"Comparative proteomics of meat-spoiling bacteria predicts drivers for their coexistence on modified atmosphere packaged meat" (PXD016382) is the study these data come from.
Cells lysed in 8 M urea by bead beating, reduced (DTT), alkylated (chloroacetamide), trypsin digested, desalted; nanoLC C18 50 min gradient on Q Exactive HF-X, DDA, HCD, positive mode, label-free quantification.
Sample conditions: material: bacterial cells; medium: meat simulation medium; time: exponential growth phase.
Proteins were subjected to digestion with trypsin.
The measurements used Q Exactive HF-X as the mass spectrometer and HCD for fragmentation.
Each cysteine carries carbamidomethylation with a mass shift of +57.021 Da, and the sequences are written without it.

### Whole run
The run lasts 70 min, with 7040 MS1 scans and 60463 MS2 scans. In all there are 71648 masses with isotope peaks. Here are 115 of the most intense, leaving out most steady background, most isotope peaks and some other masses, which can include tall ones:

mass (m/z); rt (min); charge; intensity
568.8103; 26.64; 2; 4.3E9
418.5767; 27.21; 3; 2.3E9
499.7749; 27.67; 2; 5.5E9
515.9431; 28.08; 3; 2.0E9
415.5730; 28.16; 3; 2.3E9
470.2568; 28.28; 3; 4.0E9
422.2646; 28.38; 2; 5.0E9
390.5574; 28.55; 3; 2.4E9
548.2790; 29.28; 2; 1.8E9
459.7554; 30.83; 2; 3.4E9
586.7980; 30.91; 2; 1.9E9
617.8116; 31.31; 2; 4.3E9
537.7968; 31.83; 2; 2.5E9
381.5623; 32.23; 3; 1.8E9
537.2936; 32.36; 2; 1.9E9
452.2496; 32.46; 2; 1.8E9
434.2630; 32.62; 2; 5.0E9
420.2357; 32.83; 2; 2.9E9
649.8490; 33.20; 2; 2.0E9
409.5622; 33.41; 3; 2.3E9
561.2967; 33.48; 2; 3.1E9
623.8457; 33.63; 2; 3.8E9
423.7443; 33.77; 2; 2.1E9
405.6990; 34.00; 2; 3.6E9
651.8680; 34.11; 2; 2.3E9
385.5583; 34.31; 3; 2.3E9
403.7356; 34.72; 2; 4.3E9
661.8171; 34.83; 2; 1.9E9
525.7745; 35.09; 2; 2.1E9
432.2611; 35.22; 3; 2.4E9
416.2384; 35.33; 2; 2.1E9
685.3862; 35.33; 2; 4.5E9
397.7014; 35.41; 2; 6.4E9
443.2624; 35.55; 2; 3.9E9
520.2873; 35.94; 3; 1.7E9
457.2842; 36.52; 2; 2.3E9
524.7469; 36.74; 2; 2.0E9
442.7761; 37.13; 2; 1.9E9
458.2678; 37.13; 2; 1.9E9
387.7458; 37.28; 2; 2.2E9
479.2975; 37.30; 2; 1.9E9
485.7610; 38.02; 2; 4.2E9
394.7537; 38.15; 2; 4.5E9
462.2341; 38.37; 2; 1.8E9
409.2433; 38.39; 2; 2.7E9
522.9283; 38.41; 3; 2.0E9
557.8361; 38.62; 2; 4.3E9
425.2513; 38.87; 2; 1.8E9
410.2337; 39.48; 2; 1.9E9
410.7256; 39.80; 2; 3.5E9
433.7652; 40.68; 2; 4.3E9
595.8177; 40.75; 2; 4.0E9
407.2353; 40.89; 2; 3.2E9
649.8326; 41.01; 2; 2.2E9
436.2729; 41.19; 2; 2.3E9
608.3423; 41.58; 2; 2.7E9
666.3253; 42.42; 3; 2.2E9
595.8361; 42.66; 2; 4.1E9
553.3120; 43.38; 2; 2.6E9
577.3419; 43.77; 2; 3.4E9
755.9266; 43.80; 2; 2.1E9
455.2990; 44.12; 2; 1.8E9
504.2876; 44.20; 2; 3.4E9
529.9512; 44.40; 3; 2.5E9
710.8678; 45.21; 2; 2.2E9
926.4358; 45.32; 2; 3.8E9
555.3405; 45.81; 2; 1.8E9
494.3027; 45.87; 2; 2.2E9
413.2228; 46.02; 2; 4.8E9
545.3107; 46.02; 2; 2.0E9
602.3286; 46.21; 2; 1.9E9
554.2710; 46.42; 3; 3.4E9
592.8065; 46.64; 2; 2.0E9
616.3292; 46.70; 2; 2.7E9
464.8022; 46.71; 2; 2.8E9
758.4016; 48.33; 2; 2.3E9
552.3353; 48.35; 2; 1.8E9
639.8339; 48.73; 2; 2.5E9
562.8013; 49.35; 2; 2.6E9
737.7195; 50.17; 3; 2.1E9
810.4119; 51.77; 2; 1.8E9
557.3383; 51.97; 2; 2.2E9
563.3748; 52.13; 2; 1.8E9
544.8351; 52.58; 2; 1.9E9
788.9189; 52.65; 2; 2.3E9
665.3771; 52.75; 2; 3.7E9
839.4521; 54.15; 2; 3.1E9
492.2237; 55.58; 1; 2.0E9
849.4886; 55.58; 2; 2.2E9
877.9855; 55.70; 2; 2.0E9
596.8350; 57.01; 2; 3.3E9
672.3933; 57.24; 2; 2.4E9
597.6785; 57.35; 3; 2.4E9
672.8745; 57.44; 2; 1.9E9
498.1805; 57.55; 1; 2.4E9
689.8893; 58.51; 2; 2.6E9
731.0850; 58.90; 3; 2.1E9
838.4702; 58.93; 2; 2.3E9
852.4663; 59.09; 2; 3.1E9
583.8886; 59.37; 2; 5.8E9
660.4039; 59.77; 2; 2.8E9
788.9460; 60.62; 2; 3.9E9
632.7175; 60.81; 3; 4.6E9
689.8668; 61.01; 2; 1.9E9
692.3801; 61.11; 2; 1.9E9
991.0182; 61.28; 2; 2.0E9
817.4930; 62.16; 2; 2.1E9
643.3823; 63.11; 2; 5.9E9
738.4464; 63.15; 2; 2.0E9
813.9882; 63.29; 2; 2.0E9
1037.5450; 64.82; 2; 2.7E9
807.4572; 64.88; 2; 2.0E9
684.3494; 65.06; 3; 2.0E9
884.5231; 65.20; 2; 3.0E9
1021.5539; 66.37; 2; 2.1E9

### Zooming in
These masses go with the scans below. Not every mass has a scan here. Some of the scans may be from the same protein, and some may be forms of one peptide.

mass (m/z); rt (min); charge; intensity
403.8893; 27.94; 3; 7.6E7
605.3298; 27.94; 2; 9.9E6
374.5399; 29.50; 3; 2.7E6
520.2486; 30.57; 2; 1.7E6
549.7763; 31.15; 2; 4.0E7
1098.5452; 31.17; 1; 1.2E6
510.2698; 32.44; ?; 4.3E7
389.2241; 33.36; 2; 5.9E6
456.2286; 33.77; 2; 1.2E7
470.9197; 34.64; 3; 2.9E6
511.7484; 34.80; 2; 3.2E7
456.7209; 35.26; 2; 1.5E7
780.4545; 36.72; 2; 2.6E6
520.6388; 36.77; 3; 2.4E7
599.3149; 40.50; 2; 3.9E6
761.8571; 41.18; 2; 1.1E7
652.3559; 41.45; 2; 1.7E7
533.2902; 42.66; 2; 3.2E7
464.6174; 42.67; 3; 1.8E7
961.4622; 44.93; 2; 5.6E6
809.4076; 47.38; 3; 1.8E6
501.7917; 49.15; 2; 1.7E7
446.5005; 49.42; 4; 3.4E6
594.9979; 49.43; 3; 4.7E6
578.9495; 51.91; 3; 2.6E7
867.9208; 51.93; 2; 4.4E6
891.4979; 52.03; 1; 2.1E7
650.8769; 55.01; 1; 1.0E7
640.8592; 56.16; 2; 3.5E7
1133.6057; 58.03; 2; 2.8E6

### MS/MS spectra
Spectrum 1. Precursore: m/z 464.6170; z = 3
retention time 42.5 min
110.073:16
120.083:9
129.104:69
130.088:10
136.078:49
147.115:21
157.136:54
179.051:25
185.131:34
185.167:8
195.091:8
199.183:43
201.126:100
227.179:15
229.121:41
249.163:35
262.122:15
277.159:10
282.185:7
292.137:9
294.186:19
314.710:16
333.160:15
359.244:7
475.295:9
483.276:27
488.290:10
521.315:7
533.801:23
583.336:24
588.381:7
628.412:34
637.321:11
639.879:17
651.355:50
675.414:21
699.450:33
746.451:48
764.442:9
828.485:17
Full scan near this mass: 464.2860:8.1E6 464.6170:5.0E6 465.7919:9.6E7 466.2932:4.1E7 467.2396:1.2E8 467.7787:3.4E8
Sequence: ILVTHGHLFNIK [0.99]
From: Phosphoesterase (ysnB, A0A1D2KT03)
Fragment ions: 129.104 -> y1-H2O; 199.183 -> a2; 483.276 -> y8²⁺; 583.336 -> y10²⁺; 533.801 -> y9²⁺; 147.115 -> y1; 639.879 -> y11²⁺; 828.485 -> y7; 110.073 -> immonium H; 227.179 -> b2; 130.088 -> y1-NH3; 120.083 -> immonium F; 521.315 -> y4

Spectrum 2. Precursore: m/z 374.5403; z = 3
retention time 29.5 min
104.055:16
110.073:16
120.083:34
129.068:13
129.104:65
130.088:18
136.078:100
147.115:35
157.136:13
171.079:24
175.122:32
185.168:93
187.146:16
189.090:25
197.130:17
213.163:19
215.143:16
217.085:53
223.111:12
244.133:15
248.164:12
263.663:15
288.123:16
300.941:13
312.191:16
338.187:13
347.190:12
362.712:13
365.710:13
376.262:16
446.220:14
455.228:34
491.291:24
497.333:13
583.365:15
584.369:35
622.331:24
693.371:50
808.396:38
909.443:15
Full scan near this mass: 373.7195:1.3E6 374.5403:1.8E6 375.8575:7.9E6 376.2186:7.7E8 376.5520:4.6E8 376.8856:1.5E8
Sequence: VITDAMDKTK [0.99]
From: Isoprenyl transferase (CNY62_12635, A0A1D2LV28)
Fragment ions: 185.168 -> a2; 129.104 -> y1-H2O; 217.085 -> internal-TD; 693.371 -> y6; 808.396 -> y7; 147.115 -> y1; 455.228 -> y8²⁺; 189.090 -> internal-TD-CO; 491.291 -> y4; 622.331 -> y5; 213.163 -> b2; 130.088 -> y1-NH3; 197.130 -> internal-IT-H2O; 187.146 -> internal-IT-CO; 215.143 -> internal-IT; 376.262 -> y3; 288.123 -> internal-TDA; 104.055 -> immonium M; 244.133 -> internal-DK; 909.443 -> y8; 446.220 -> y8-H2O²⁺; 338.187 -> y6-H2O²⁺; 248.164 -> y2; 347.190 -> y6²⁺

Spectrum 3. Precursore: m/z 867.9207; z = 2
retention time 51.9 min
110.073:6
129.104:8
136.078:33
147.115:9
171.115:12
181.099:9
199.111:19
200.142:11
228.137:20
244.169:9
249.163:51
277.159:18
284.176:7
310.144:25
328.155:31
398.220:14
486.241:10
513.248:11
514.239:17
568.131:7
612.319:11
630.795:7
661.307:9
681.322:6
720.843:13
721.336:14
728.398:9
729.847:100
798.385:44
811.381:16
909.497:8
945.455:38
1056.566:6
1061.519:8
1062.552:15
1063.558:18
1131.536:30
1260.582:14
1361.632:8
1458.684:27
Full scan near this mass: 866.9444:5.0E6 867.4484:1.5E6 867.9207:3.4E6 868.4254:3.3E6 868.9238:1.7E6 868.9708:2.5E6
Sequence: IYPTEWFGEVDNHK [0.99]
From: Phosphoesterase (ysnB, A0A1D2KT03)
Fragment ions: 729.847 -> y12²⁺; 249.163 -> a2; 798.385 -> y7; 945.455 -> y8; 136.078 -> immonium Y; 328.155 -> internal-PTE; 1131.536 -> y9; 1458.684 -> y12; 310.144 -> internal-PTE-H2O; 199.111 -> internal-PT; 277.159 -> b2; 514.239 -> internal-PTEW; 811.381 -> y13²⁺; 398.220 -> y3; 721.336 -> y12-NH3²⁺; 1260.582 -> y10; 720.843 -> y12-H2O²⁺; 171.115 -> internal-PT-CO; 513.248 -> y4; 612.319 -> y5; 661.307 -> internal-PTEWF; 147.115 -> y1; 181.099 -> internal-PT-H2O; 1361.632 -> y11; 129.104 -> y1-H2O; 284.176 -> y2; 630.795 -> y10²⁺; 681.322 -> y11²⁺; 110.073 -> immonium H

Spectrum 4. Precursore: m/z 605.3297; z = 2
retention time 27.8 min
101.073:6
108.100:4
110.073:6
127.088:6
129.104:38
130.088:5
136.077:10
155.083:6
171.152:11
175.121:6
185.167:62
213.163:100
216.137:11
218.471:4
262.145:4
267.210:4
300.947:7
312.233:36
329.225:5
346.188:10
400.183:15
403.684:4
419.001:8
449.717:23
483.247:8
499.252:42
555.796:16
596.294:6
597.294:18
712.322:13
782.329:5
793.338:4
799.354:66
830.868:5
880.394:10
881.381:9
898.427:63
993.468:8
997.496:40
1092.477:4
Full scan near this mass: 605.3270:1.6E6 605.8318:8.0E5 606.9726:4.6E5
Sequence: VLVVSDNHGNR [0.99]
From: Phosphoesterase (ysnB, A0A1D2KT03)
Fragment ions: 213.163 -> b2; 799.354 -> y7; 898.427 -> y8; 185.167 -> a2; 499.252 -> y9²⁺; 997.496 -> y9; 312.233 -> b3; 449.717 -> y8²⁺; 597.294 -> y5; 555.796 -> y10²⁺; 400.183 -> y7²⁺; 712.322 -> y6; 346.188 -> y3; 483.247 -> y4; 110.073 -> immonium H; 175.121 -> y1; 782.329 -> y7-NH3

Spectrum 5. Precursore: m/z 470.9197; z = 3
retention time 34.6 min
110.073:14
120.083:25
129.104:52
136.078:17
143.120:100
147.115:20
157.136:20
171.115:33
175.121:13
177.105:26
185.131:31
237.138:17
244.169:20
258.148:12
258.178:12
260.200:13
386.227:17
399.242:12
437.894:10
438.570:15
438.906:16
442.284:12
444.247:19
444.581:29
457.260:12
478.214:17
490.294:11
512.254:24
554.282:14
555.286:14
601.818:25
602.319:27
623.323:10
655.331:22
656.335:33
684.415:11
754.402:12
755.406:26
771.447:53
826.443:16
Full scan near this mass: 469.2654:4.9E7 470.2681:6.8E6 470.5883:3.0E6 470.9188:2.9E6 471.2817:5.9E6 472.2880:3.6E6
Sequence: VHVM(+15.99)GYHDVLPK [0.80]
From: Isoprenyl transferase (CNY62_12635, A0A1D2LV28), if the peptide is right
Fragment ions: 129.104 -> y1-H2O; 656.335 -> y11²⁺; 147.115 -> y1; 244.169 -> y2; 478.214 -> b8²⁺; 136.078 -> immonium Y; 237.138 -> b2; 110.073 -> immonium H; 437.894 -> y11³⁺

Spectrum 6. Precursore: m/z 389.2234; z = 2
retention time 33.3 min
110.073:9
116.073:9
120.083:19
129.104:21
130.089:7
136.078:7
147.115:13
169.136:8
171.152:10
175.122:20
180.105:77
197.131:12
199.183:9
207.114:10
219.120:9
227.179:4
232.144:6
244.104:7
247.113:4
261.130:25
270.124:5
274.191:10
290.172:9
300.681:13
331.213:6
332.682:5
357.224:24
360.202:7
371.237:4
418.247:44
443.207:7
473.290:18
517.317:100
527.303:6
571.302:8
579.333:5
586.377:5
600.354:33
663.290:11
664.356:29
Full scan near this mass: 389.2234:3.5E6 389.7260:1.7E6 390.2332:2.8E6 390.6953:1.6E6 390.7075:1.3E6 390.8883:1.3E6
Sequence: IM(+15.99)VSVGR [0.99]
From: Dihydrolipoyl dehydrogenase (lpdA, A0A1D2L484)
Fragment ions: 517.317 -> y5; 418.247 -> y4; 600.354 -> y6-CH4SO; 664.356 -> y6; 261.130 -> b2; 357.224 -> parent-CH4SO²⁺; 175.122 -> y1; 300.681 -> y6-CH4SO²⁺; 197.131 -> b2-CH4SO; 360.202 -> b3; 331.213 -> y3; 232.144 -> y2; 332.682 -> y6²⁺

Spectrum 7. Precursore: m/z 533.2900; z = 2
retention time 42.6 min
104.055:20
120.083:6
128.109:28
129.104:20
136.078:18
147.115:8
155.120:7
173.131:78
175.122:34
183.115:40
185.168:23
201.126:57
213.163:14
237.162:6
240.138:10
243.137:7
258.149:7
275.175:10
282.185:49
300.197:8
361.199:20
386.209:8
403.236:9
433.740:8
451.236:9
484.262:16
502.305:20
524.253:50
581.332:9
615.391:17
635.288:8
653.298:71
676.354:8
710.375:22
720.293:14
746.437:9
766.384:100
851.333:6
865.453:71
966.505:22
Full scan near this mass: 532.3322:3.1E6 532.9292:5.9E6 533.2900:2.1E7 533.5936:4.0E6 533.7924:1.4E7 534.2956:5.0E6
Sequence: VTVLEYADR [0.99]
From: Dihydrolipoyl dehydrogenase (lpdA, A0A1D2L484)
Fragment ions: 766.384 -> y6; 173.131 -> a2; 865.453 -> y7; 653.298 -> y5; 201.126 -> b2; 524.253 -> y4; 282.185 -> b3-H2O; 183.115 -> b2-H2O; 175.122 -> y1; 185.168 -> internal-VL-CO; 966.505 -> y8; 136.078 -> immonium Y; 213.163 -> internal-VL; 635.288 -> y5-H2O; 300.197 -> b3; 243.137 -> internal-LE
Probable co-eluting peptide: KETMDDMMIVQGAK [z=3] - 147.115 -> y1; 258.149 -> b2; 275.175 -> y3; 403.236 -> y4; 502.305 -> y5; 615.391 -> y6; 720.293 -> b6; 746.437 -> y7

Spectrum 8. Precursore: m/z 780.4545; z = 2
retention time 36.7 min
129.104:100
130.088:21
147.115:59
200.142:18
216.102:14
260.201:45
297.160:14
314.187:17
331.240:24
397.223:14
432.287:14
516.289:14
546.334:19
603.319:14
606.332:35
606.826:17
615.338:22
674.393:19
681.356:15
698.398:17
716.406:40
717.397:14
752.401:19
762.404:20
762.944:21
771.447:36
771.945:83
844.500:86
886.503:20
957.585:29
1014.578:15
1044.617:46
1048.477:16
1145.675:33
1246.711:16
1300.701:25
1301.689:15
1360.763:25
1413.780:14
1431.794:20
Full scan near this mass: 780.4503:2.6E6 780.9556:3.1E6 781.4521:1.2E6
Sequence: KANTTSIGLQNTAIK [0.99]
From: Dihydrolipoyl dehydrogenase (lpdA, A0A1D2L484)
Fragment ions: 129.104 -> y1-H2O; 844.500 -> y8; 771.945 -> parent-NH3²⁺; 147.115 -> y1; 1044.617 -> y10; 260.201 -> y2; 716.406 -> b7; 771.447 -> parent-H2O²⁺; 606.332 -> b12-H2O²⁺; 1145.675 -> y11; 957.585 -> y9; 1300.701 -> b13; 1360.763 -> y13; 331.240 -> y3; 615.338 -> b12²⁺; 130.088 -> y1-NH3; 1431.794 -> y14; 886.503 -> b9; 674.393 -> y6; 546.334 -> y5; 200.142 -> b2; 606.826 -> b12-NH3²⁺; 314.187 -> b3; 698.398 -> b7-H2O; 1246.711 -> y12; 1014.578 -> b10; 1413.780 -> b14; 297.160 -> b3-NH3; 397.223 -> b4-H2O; 603.319 -> b6; 516.289 -> b5; 432.287 -> y4; 216.102 -> internal-NT

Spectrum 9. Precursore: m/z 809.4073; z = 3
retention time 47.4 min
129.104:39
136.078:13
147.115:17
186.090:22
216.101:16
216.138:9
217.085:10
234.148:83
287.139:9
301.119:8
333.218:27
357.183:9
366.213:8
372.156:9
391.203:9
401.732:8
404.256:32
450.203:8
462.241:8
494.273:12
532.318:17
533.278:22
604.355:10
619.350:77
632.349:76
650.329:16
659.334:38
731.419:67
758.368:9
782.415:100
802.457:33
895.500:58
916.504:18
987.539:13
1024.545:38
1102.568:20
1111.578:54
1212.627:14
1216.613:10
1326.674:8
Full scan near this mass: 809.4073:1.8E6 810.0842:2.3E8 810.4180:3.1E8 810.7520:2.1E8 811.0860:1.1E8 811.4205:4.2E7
Sequence: unknown

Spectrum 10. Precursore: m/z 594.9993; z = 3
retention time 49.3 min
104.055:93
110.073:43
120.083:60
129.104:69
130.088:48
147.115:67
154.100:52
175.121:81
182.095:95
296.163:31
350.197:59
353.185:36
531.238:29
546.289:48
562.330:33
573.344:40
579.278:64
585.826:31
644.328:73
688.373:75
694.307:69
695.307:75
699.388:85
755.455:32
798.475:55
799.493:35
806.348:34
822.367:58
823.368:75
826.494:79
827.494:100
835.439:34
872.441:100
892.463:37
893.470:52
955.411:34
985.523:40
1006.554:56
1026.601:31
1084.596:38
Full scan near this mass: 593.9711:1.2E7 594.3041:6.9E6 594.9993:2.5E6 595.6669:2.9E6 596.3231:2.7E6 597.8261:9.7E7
Sequence: MRENLIDLVHNSTLK [0.99]
From: Glutaminase (glsA, A0A1D2KID4)
Fragment ions: 872.441 -> b7; 104.055 -> immonium M; 699.388 -> y6; 644.328 -> b5; 129.104 -> y1-H2O; 147.115 -> y1; 350.197 -> y6²⁺; 130.088 -> y1-NH3; 110.073 -> immonium H; 985.523 -> b8; 1084.596 -> b9; 562.330 -> y5; 531.238 -> b4
Probable co-eluting peptide: ISRPSLTAMQDSWMR [z=3] - 175.121 -> y1; 579.278 -> y4; 694.307 -> y5; 755.455 -> b7; 822.367 -> y6; 826.494 -> b8

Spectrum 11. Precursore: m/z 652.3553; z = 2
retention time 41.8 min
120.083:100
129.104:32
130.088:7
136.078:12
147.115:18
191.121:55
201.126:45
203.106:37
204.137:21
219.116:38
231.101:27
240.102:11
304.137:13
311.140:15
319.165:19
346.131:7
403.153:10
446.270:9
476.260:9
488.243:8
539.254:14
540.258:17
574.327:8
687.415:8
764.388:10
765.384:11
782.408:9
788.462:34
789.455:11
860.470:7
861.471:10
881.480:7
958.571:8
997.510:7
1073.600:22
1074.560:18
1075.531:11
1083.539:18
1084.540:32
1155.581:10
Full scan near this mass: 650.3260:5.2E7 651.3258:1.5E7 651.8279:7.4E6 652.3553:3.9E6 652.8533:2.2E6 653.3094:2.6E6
Sequence: TEDGITIQAEVK [0.90]
From: Dihydrolipoyl dehydrogenase (lpdA, A0A1D2L484)
Fragment ions: 203.106 -> a2; 788.462 -> y7; 129.104 -> y1-H2O; 231.101 -> b2; 1073.600 -> y10; 147.115 -> y1; 403.153 -> b4; 446.270 -> y4; 958.571 -> y9; 574.327 -> y5; 687.415 -> y6; 346.131 -> b3; 130.088 -> y1-NH3

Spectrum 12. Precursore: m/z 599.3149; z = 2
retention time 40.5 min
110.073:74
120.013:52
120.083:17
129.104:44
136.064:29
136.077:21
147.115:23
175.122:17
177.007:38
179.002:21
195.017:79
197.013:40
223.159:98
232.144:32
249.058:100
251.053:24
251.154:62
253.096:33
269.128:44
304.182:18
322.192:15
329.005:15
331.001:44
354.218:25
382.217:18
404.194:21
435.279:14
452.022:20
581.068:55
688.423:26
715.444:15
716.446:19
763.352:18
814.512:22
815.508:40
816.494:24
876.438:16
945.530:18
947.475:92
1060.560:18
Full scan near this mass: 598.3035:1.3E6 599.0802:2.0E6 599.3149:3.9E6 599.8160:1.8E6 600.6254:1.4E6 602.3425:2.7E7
Sequence: HIAIIMDGN(+0.98)GR [0.95]
From: Isoprenyl transferase (CNY62_12635, A0A1D2LV28)
Fragment ions: 223.159 -> a2; 947.475 -> y9; 110.073 -> immonium H; 251.154 -> b2; 232.144 -> y2; 404.194 -> y4; 763.352 -> y7; 1060.560 -> y10; 304.182 -> b3-H2O; 175.122 -> y1; 876.438 -> y8; 322.192 -> b3; 435.279 -> b4

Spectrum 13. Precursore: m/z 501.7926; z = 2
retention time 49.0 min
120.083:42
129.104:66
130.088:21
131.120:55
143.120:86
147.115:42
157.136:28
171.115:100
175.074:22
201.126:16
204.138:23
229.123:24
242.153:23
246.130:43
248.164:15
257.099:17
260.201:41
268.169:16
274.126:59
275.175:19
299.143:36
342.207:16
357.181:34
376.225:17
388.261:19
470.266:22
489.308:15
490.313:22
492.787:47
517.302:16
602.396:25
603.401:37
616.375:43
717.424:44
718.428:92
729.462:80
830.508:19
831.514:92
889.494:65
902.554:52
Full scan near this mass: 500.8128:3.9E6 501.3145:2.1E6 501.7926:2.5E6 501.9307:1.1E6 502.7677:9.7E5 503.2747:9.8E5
Sequence: ICIDGAILK [0.99]
From: Glutaminase (glsA, A0A1D2KID4)
Fragment ions: 729.462 -> y7; 129.104 -> y1-H2O; 889.494 -> y8; 274.126 -> b2; 492.787 -> parent-H2O²⁺; 616.375 -> y6; 246.130 -> a2; 147.115 -> y1; 260.201 -> y2; 357.181 -> internal-IDGA; 242.153 -> internal-GAI; 130.088 -> y1-NH3

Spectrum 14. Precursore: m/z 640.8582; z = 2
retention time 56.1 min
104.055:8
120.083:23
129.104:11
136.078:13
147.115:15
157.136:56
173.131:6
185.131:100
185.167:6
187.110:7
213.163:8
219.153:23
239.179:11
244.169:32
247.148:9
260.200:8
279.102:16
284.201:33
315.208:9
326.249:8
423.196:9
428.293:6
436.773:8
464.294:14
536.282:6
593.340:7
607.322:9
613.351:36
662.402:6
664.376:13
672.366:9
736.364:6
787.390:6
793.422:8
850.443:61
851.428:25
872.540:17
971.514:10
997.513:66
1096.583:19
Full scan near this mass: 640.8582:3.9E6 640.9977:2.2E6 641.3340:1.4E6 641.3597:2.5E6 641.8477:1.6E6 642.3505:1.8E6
Sequence: ALVFGEAEGFIK [0.99]
From: Dihydrolipoyl dehydrogenase (lpdA, A0A1D2L484)
Fragment ions: 185.131 -> b2; 997.513 -> y9; 850.443 -> y8; 157.136 -> a2; 284.201 -> b3; 120.083 -> immonium F; 219.153 -> internal-VF-CO; 1096.583 -> y10; 147.115 -> y1; 464.294 -> y4; 664.376 -> y6; 129.104 -> y1-H2O; 247.148 -> internal-VF; 213.163 -> internal-LV; 260.200 -> y2; 793.422 -> y7; 593.340 -> y5; 185.167 -> internal-LV-CO
Probable co-eluting peptide: DKLVESIADVDEAIM(+15.99)EK [z=3] - 423.196 -> y3; 536.282 -> y4; 607.322 -> y5; 672.366 -> b6; 736.364 -> y6; 971.514 -> b9

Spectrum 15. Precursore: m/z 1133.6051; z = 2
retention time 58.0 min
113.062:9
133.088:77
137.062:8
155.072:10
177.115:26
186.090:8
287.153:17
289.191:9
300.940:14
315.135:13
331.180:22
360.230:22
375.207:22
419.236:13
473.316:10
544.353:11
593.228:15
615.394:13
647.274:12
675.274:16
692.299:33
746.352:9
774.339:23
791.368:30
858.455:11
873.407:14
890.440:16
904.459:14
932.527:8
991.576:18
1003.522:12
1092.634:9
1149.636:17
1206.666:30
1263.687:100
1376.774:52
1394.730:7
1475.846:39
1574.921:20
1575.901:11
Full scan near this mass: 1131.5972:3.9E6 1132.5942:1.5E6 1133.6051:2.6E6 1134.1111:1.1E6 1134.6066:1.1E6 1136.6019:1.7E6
Sequence: ANEYDVVVLGGGTGGYVAAIAAAK [0.99]
From: Dihydrolipoyl dehydrogenase (lpdA, A0A1D2L484)
Fragment ions: 1263.687 -> y15; 1376.774 -> y16; 1475.846 -> y17; 692.299 -> b6; 791.368 -> b7; 1206.666 -> y14; 774.339 -> b7-NH3; 360.230 -> y4; 1574.921 -> y18; 991.576 -> y11; 1149.636 -> y13; 890.440 -> b8; 675.274 -> b6-NH3; 593.228 -> b5; 873.407 -> b8-NH3; 315.135 -> b3; 615.394 -> y7; 1003.522 -> b9; 544.353 -> y6; 473.316 -> y5; 289.191 -> y3; 186.090 -> b2

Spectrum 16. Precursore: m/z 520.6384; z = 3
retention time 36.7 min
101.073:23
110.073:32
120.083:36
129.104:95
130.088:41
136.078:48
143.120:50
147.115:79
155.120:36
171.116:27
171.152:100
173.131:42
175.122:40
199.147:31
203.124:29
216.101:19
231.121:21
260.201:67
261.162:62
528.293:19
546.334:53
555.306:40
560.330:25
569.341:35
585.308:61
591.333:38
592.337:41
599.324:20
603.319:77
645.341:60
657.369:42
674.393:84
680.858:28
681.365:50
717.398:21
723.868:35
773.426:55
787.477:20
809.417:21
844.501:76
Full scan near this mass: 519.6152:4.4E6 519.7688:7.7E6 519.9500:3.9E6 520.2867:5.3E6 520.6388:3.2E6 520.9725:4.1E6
The same neutral mass as scan 8, in a different charge state and at about the same time. Recurring here: that scan's b6, y1, y2, y5, y6 and y8.
Sequence: KANTTSIGLQNTAIK [0.99]
From: Dihydrolipoyl dehydrogenase (lpdA, A0A1D2L484)
Fragment ions: 129.104 -> y1-H2O; 674.393 -> y6; 147.115 -> y1; 603.319 -> b6; 844.501 -> y8; 260.201 -> y2; 585.308 -> b6-H2O; 773.426 -> b8; 546.334 -> y5; 657.369 -> y6-NH3; 130.088 -> y1-NH3; 101.073 -> immonium Q; 787.477 -> y7

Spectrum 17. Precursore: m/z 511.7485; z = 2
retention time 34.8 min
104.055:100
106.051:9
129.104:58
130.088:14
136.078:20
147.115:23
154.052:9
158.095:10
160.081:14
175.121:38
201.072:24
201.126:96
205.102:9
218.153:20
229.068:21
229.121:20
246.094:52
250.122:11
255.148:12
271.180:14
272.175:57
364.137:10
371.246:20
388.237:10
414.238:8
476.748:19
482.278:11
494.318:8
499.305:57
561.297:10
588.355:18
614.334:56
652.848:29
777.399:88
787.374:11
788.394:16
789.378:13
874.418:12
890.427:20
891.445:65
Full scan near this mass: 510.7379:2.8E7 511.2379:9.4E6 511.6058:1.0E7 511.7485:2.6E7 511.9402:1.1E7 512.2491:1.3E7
Sequence: MNYDQVPR [0.99]
From: Dihydrolipoyl dehydrogenase (lpdA, A0A1D2L484)
Fragment ions: 104.055 -> immonium M; 777.399 -> y6; 891.445 -> y7; 499.305 -> y4; 272.175 -> y2; 614.334 -> y5; 246.094 -> b2; 175.121 -> y1; 229.068 -> b2-NH3; 136.078 -> immonium Y; 371.246 -> y3; 255.148 -> y2-NH3; 874.418 -> y7-NH3; 482.278 -> y4-NH3; 158.095 -> y1-NH3

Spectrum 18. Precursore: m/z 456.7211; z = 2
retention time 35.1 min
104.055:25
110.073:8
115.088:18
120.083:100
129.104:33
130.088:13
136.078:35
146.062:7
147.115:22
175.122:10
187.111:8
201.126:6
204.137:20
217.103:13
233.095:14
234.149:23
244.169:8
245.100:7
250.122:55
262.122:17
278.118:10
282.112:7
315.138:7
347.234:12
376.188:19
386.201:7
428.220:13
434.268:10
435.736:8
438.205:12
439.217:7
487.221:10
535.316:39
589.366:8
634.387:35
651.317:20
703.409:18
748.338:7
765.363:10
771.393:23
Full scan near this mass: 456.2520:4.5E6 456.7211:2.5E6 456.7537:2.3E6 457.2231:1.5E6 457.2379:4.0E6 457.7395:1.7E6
Sequence: FNFQGN(+0.98)GK [0.98]
From: Dihydrolipoyl dehydrogenase (lpdA, A0A1D2L484)
Fragment ions: 120.083 -> immonium F; 129.104 -> y1-H2O; 147.115 -> y1; 651.317 -> y6; 204.137 -> y2; 376.188 -> y4; 262.122 -> b2; 130.088 -> y1-NH3; 765.363 -> y7; 487.221 -> y5-NH3; 187.111 -> y2-NH3; 748.338 -> y7-NH3

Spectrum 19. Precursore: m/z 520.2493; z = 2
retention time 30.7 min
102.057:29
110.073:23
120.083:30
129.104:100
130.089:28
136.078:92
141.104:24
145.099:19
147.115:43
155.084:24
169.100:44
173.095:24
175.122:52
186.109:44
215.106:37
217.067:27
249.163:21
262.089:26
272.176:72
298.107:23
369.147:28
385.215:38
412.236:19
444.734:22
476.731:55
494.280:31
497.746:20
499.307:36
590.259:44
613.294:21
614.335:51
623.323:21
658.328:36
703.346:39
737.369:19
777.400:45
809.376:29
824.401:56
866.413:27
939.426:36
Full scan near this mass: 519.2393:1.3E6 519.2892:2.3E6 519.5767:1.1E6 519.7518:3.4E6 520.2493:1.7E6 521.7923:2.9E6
Sequence: M(+15.99)NYDQVPR isolated at M+1 [0.99]
From: Dihydrolipoyl dehydrogenase (lpdA, A0A1D2L484)
Fragment ions: 136.078 -> immonium Y; 272.176 -> y2; 175.122 -> y1; 614.335 -> y5; 777.400 -> y6; 499.307 -> y4; 262.089 -> b2

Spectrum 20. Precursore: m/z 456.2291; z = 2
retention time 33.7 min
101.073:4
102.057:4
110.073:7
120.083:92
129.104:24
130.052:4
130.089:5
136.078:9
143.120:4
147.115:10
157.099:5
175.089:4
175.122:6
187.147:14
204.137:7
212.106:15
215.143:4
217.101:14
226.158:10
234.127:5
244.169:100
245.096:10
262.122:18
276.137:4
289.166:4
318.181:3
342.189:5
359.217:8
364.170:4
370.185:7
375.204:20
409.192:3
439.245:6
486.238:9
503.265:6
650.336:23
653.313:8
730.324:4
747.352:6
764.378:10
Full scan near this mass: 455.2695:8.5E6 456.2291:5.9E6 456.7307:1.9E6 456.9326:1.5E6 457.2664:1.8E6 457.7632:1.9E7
Compared with scan 18, this peptide measures about 0.98 Da lighter. Recurring here: scan 18's b2, y1 and y2. Shifted by that mass: that scan's y4 to 375.204, y6 to 650.336, y7 to 764.378.
Sequence: FNFQGNGK [0.99]
From: Dihydrolipoyl dehydrogenase (lpdA, A0A1D2L484)
Fragment ions: 120.083 -> immonium F; 129.104 -> y1-H2O; 650.336 -> y6; 375.204 -> y4; 262.122 -> b2; 764.378 -> y7; 147.115 -> y1; 245.096 -> b2-NH3; 486.238 -> y5-NH3; 204.137 -> y2; 503.265 -> y5; 747.352 -> y7-NH3; 234.127 -> a2; 130.089 -> y1-NH3; 101.073 -> immonium Q; 276.137 -> internal-FQ; 318.181 -> y3; 409.192 -> b3

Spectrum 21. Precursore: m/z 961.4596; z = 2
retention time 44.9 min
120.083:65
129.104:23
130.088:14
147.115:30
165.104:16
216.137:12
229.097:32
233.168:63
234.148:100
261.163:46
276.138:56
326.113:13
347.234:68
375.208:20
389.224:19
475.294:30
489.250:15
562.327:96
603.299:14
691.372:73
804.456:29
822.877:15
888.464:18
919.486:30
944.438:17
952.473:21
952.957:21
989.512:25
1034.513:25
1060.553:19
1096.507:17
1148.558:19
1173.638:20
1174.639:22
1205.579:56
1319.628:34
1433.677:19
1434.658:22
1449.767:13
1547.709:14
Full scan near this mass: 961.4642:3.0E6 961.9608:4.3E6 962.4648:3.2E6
Sequence: LFNNNNGNDDIESQLSK [0.99]
From: Isoprenyl transferase (CNY62_12635, A0A1D2LV28)
Fragment ions: 234.148 -> y2; 562.327 -> y5; 691.372 -> y6; 347.234 -> y3; 120.083 -> immonium F; 233.168 -> a2; 1205.579 -> y11; 261.163 -> b2; 1319.628 -> y12; 229.097 -> internal-NN; 919.486 -> y8; 147.115 -> y1; 475.294 -> y4; 804.456 -> y7; 1034.513 -> y9; 129.104 -> y1-H2O; 952.957 -> parent-NH3²⁺; 375.208 -> b3; 1148.558 -> y10; 1433.677 -> y13; 489.250 -> b4; 822.877 -> y15-NH3²⁺; 130.088 -> y1-NH3; 603.299 -> b5; 1547.709 -> y14; 216.137 -> y2-H2O

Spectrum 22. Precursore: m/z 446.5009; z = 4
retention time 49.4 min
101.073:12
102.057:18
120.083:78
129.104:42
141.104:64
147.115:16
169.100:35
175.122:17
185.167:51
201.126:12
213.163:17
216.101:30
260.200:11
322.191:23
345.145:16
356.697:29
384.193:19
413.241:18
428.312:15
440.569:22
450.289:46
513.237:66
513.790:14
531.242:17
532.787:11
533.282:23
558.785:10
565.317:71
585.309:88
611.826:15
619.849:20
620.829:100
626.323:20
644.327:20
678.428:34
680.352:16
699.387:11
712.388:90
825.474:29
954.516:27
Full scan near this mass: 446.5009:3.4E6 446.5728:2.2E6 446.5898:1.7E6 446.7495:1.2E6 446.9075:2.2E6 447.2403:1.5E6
The same neutral mass as scan 10, in a different charge state and at about the same time. The peaks in common include scan 10's b4, b5, y1 and y6.
Sequence: MRENLIDLVHNSTLK [0.90]
From: Glutaminase (glsA, A0A1D2KID4)
Fragment ions: 129.104 -> y1-H2O; 644.327 -> b5; 102.057 -> immonium E; 531.242 -> b4; 147.115 -> y1; 513.790 -> y9²⁺; 699.387 -> y6; 260.200 -> y2

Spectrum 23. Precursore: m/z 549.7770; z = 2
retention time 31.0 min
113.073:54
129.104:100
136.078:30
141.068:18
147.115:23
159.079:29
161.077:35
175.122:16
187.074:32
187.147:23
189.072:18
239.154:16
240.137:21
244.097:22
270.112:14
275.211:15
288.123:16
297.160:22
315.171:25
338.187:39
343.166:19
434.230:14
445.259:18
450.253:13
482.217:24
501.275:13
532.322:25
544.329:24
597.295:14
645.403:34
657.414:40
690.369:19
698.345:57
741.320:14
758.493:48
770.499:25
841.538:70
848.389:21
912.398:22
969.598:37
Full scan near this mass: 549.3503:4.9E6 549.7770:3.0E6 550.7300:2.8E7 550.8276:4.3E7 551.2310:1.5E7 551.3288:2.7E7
Sequence: GETITYSAEK [0.99]
From: Dihydrolipoyl dehydrogenase (lpdA, A0A1D2L484)
Fragment ions: 129.104 -> y1-H2O; 698.345 -> y6; 187.074 -> b2; 136.078 -> immonium Y; 159.079 -> a2; 147.115 -> y1; 288.123 -> b3; 597.295 -> y5; 270.112 -> b3-H2O; 434.230 -> y4
Probable co-eluting peptide: KQAILVAAQR [z=2] - 175.122 -> y1; 445.259 -> y4; 544.329 -> y5; 657.414 -> y6; 770.499 -> y7; 841.538 -> y8; 969.598 -> y9

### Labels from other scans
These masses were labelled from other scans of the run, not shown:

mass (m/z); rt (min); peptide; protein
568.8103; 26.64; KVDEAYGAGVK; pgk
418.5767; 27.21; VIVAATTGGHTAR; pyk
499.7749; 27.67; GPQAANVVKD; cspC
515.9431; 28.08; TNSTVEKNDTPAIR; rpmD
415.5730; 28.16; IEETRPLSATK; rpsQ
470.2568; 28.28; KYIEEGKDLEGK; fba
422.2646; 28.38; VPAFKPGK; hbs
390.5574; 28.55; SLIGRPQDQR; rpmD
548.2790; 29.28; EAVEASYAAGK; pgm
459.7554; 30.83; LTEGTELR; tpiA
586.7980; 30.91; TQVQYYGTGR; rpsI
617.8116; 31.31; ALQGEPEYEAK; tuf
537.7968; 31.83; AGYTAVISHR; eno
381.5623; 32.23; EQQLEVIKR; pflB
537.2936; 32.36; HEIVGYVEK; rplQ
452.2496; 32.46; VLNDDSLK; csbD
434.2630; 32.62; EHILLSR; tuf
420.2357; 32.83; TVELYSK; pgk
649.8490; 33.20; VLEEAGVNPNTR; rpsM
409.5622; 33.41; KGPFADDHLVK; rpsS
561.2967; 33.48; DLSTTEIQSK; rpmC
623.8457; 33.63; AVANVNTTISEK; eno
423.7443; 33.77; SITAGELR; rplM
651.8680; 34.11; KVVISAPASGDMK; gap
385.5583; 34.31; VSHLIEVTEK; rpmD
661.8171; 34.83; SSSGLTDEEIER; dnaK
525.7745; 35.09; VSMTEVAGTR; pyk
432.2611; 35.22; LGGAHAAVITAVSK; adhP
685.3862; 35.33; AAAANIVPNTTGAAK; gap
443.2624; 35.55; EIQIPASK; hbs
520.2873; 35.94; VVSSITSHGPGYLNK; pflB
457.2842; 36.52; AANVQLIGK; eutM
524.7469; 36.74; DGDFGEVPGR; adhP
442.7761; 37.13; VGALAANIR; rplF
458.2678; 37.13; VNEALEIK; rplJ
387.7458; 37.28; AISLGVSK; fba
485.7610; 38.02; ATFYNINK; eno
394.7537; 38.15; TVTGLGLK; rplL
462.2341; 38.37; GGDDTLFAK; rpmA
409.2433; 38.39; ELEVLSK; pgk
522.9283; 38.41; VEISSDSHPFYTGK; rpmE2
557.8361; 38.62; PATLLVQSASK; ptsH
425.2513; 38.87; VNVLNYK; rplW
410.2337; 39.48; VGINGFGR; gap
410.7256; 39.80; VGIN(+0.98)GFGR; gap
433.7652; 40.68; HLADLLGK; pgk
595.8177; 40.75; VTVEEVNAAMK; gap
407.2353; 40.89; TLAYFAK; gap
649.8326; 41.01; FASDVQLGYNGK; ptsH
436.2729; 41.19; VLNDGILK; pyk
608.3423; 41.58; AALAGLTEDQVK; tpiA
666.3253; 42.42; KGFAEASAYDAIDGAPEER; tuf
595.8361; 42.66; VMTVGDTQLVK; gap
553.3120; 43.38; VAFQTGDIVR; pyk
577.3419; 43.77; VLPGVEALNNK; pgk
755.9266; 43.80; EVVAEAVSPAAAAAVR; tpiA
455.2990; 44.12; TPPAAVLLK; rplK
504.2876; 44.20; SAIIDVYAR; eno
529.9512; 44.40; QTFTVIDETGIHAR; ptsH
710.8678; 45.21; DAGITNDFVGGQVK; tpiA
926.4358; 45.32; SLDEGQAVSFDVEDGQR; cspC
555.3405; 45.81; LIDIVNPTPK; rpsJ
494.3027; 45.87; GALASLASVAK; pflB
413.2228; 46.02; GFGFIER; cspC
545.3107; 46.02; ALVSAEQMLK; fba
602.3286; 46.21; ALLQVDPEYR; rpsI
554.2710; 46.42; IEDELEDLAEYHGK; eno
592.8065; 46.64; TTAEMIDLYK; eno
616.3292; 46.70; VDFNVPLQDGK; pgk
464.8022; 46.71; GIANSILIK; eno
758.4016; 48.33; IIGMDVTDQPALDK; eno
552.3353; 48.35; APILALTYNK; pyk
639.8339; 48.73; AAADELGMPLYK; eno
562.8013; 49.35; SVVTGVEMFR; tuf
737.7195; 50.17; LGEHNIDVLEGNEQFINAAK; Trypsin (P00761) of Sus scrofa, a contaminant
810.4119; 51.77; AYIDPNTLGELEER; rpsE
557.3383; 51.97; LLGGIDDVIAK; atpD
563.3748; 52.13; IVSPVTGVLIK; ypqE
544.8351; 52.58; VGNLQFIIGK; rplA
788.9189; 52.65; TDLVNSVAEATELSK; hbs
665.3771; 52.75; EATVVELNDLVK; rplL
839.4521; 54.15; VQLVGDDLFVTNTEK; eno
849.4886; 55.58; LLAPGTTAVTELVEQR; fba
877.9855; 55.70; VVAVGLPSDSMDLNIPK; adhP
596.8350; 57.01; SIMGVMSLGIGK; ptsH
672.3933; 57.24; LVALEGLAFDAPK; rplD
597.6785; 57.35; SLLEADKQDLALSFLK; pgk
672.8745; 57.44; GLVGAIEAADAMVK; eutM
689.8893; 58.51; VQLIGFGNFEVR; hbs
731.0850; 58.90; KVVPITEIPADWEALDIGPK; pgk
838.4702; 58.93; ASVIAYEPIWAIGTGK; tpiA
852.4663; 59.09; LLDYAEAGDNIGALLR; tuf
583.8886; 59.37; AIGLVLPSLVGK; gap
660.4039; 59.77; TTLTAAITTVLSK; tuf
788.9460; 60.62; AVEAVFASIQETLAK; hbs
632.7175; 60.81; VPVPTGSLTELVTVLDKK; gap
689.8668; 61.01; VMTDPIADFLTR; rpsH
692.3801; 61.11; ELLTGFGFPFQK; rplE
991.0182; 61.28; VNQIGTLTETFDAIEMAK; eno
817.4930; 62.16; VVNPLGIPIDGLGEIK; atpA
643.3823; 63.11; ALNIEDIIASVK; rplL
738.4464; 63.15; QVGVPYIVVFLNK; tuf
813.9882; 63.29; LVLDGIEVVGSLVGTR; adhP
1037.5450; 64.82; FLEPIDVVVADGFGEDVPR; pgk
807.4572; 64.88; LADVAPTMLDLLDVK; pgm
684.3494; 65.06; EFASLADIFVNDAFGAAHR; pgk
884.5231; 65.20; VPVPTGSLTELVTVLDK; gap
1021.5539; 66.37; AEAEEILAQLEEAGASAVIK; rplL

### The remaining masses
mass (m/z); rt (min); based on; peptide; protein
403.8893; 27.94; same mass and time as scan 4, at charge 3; VLVVSDNHGNR; ysnB
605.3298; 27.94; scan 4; VLVVSDNHGNR; ysnB
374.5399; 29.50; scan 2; VITDAMDKTK; Isoprenyl transferase (A0A1D2LV28)
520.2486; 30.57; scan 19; M(+15.99)NYDQVPR isolated at M+1; lpdA
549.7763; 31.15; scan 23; GETITYSAEK; lpdA
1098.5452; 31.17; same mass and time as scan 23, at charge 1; GETITYSAEK; lpdA
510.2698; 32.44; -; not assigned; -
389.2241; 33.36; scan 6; IM(+15.99)VSVGR; lpdA
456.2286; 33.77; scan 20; FNFQGNGK; lpdA
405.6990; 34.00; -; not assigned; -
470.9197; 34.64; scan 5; VHVM(+15.99)GYHDVLPK (uncertain); Isoprenyl transferase (A0A1D2LV28), if the peptide is right
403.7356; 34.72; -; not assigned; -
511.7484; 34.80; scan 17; MNYDQVPR; lpdA
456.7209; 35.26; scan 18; FNFQGN(+0.98)GK; lpdA
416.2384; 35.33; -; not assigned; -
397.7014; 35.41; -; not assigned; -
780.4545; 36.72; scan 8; KANTTSIGLQNTAIK; lpdA
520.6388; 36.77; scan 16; KANTTSIGLQNTAIK; lpdA
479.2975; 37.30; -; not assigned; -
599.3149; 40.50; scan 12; HIAIIMDGN(+0.98)GR; Isoprenyl transferase (A0A1D2LV28)
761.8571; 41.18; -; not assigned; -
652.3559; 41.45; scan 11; TEDGITIQAEVK; lpdA
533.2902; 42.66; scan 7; VTVLEYADR; lpdA
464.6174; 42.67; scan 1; ILVTHGHLFNIK; ysnB
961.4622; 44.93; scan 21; LFNNNNGNDDIESQLSK; Isoprenyl transferase (A0A1D2LV28)
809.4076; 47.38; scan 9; not assigned; -
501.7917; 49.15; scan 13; ICIDGAILK; glsA
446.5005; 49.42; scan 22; MRENLIDLVHNSTLK; glsA
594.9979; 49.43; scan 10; MRENLIDLVHNSTLK; glsA
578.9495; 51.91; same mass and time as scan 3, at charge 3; IYPTEWFGEVDNHK; ysnB
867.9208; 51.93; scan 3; IYPTEWFGEVDNHK; ysnB
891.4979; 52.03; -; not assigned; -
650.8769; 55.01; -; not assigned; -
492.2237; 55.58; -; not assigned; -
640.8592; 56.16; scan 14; ALVFGEAEGFIK; lpdA
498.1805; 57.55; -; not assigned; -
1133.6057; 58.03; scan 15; ANEYDVVVLGGGTGGYVAAIAAAK; lpdA

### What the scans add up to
- Scans 1, 3 and 4: 3 peptides of Phosphoesterase (ysnB, A0A1D2KT03). These scans cover residues 3-13 and 60-85 of its 169 residues.
- Scans 2, 12 and 21: 3 peptides of Isoprenyl transferase (CNY62_12635, A0A1D2LV28). These scans cover residues 5-21, 27-37 and 130-139 of its 255 residues. Scan 5 may belong here too.
- Scans 6, 7, 8, 11, 14, 15, 16, 17, 18, 19, 20 and 23: 9 peptides of Dihydrolipoyl dehydrogenase (lpdA, A0A1D2L484). These scans cover residues 2-25, 213-221, 259-302, 356-363 and 393-412 of its 480 residues.
- Scans 10, 13 and 22: 2 peptides of Glutaminase (glsA, A0A1D2KID4). These scans cover residues 1-15 and 215-223 of its 307 residues.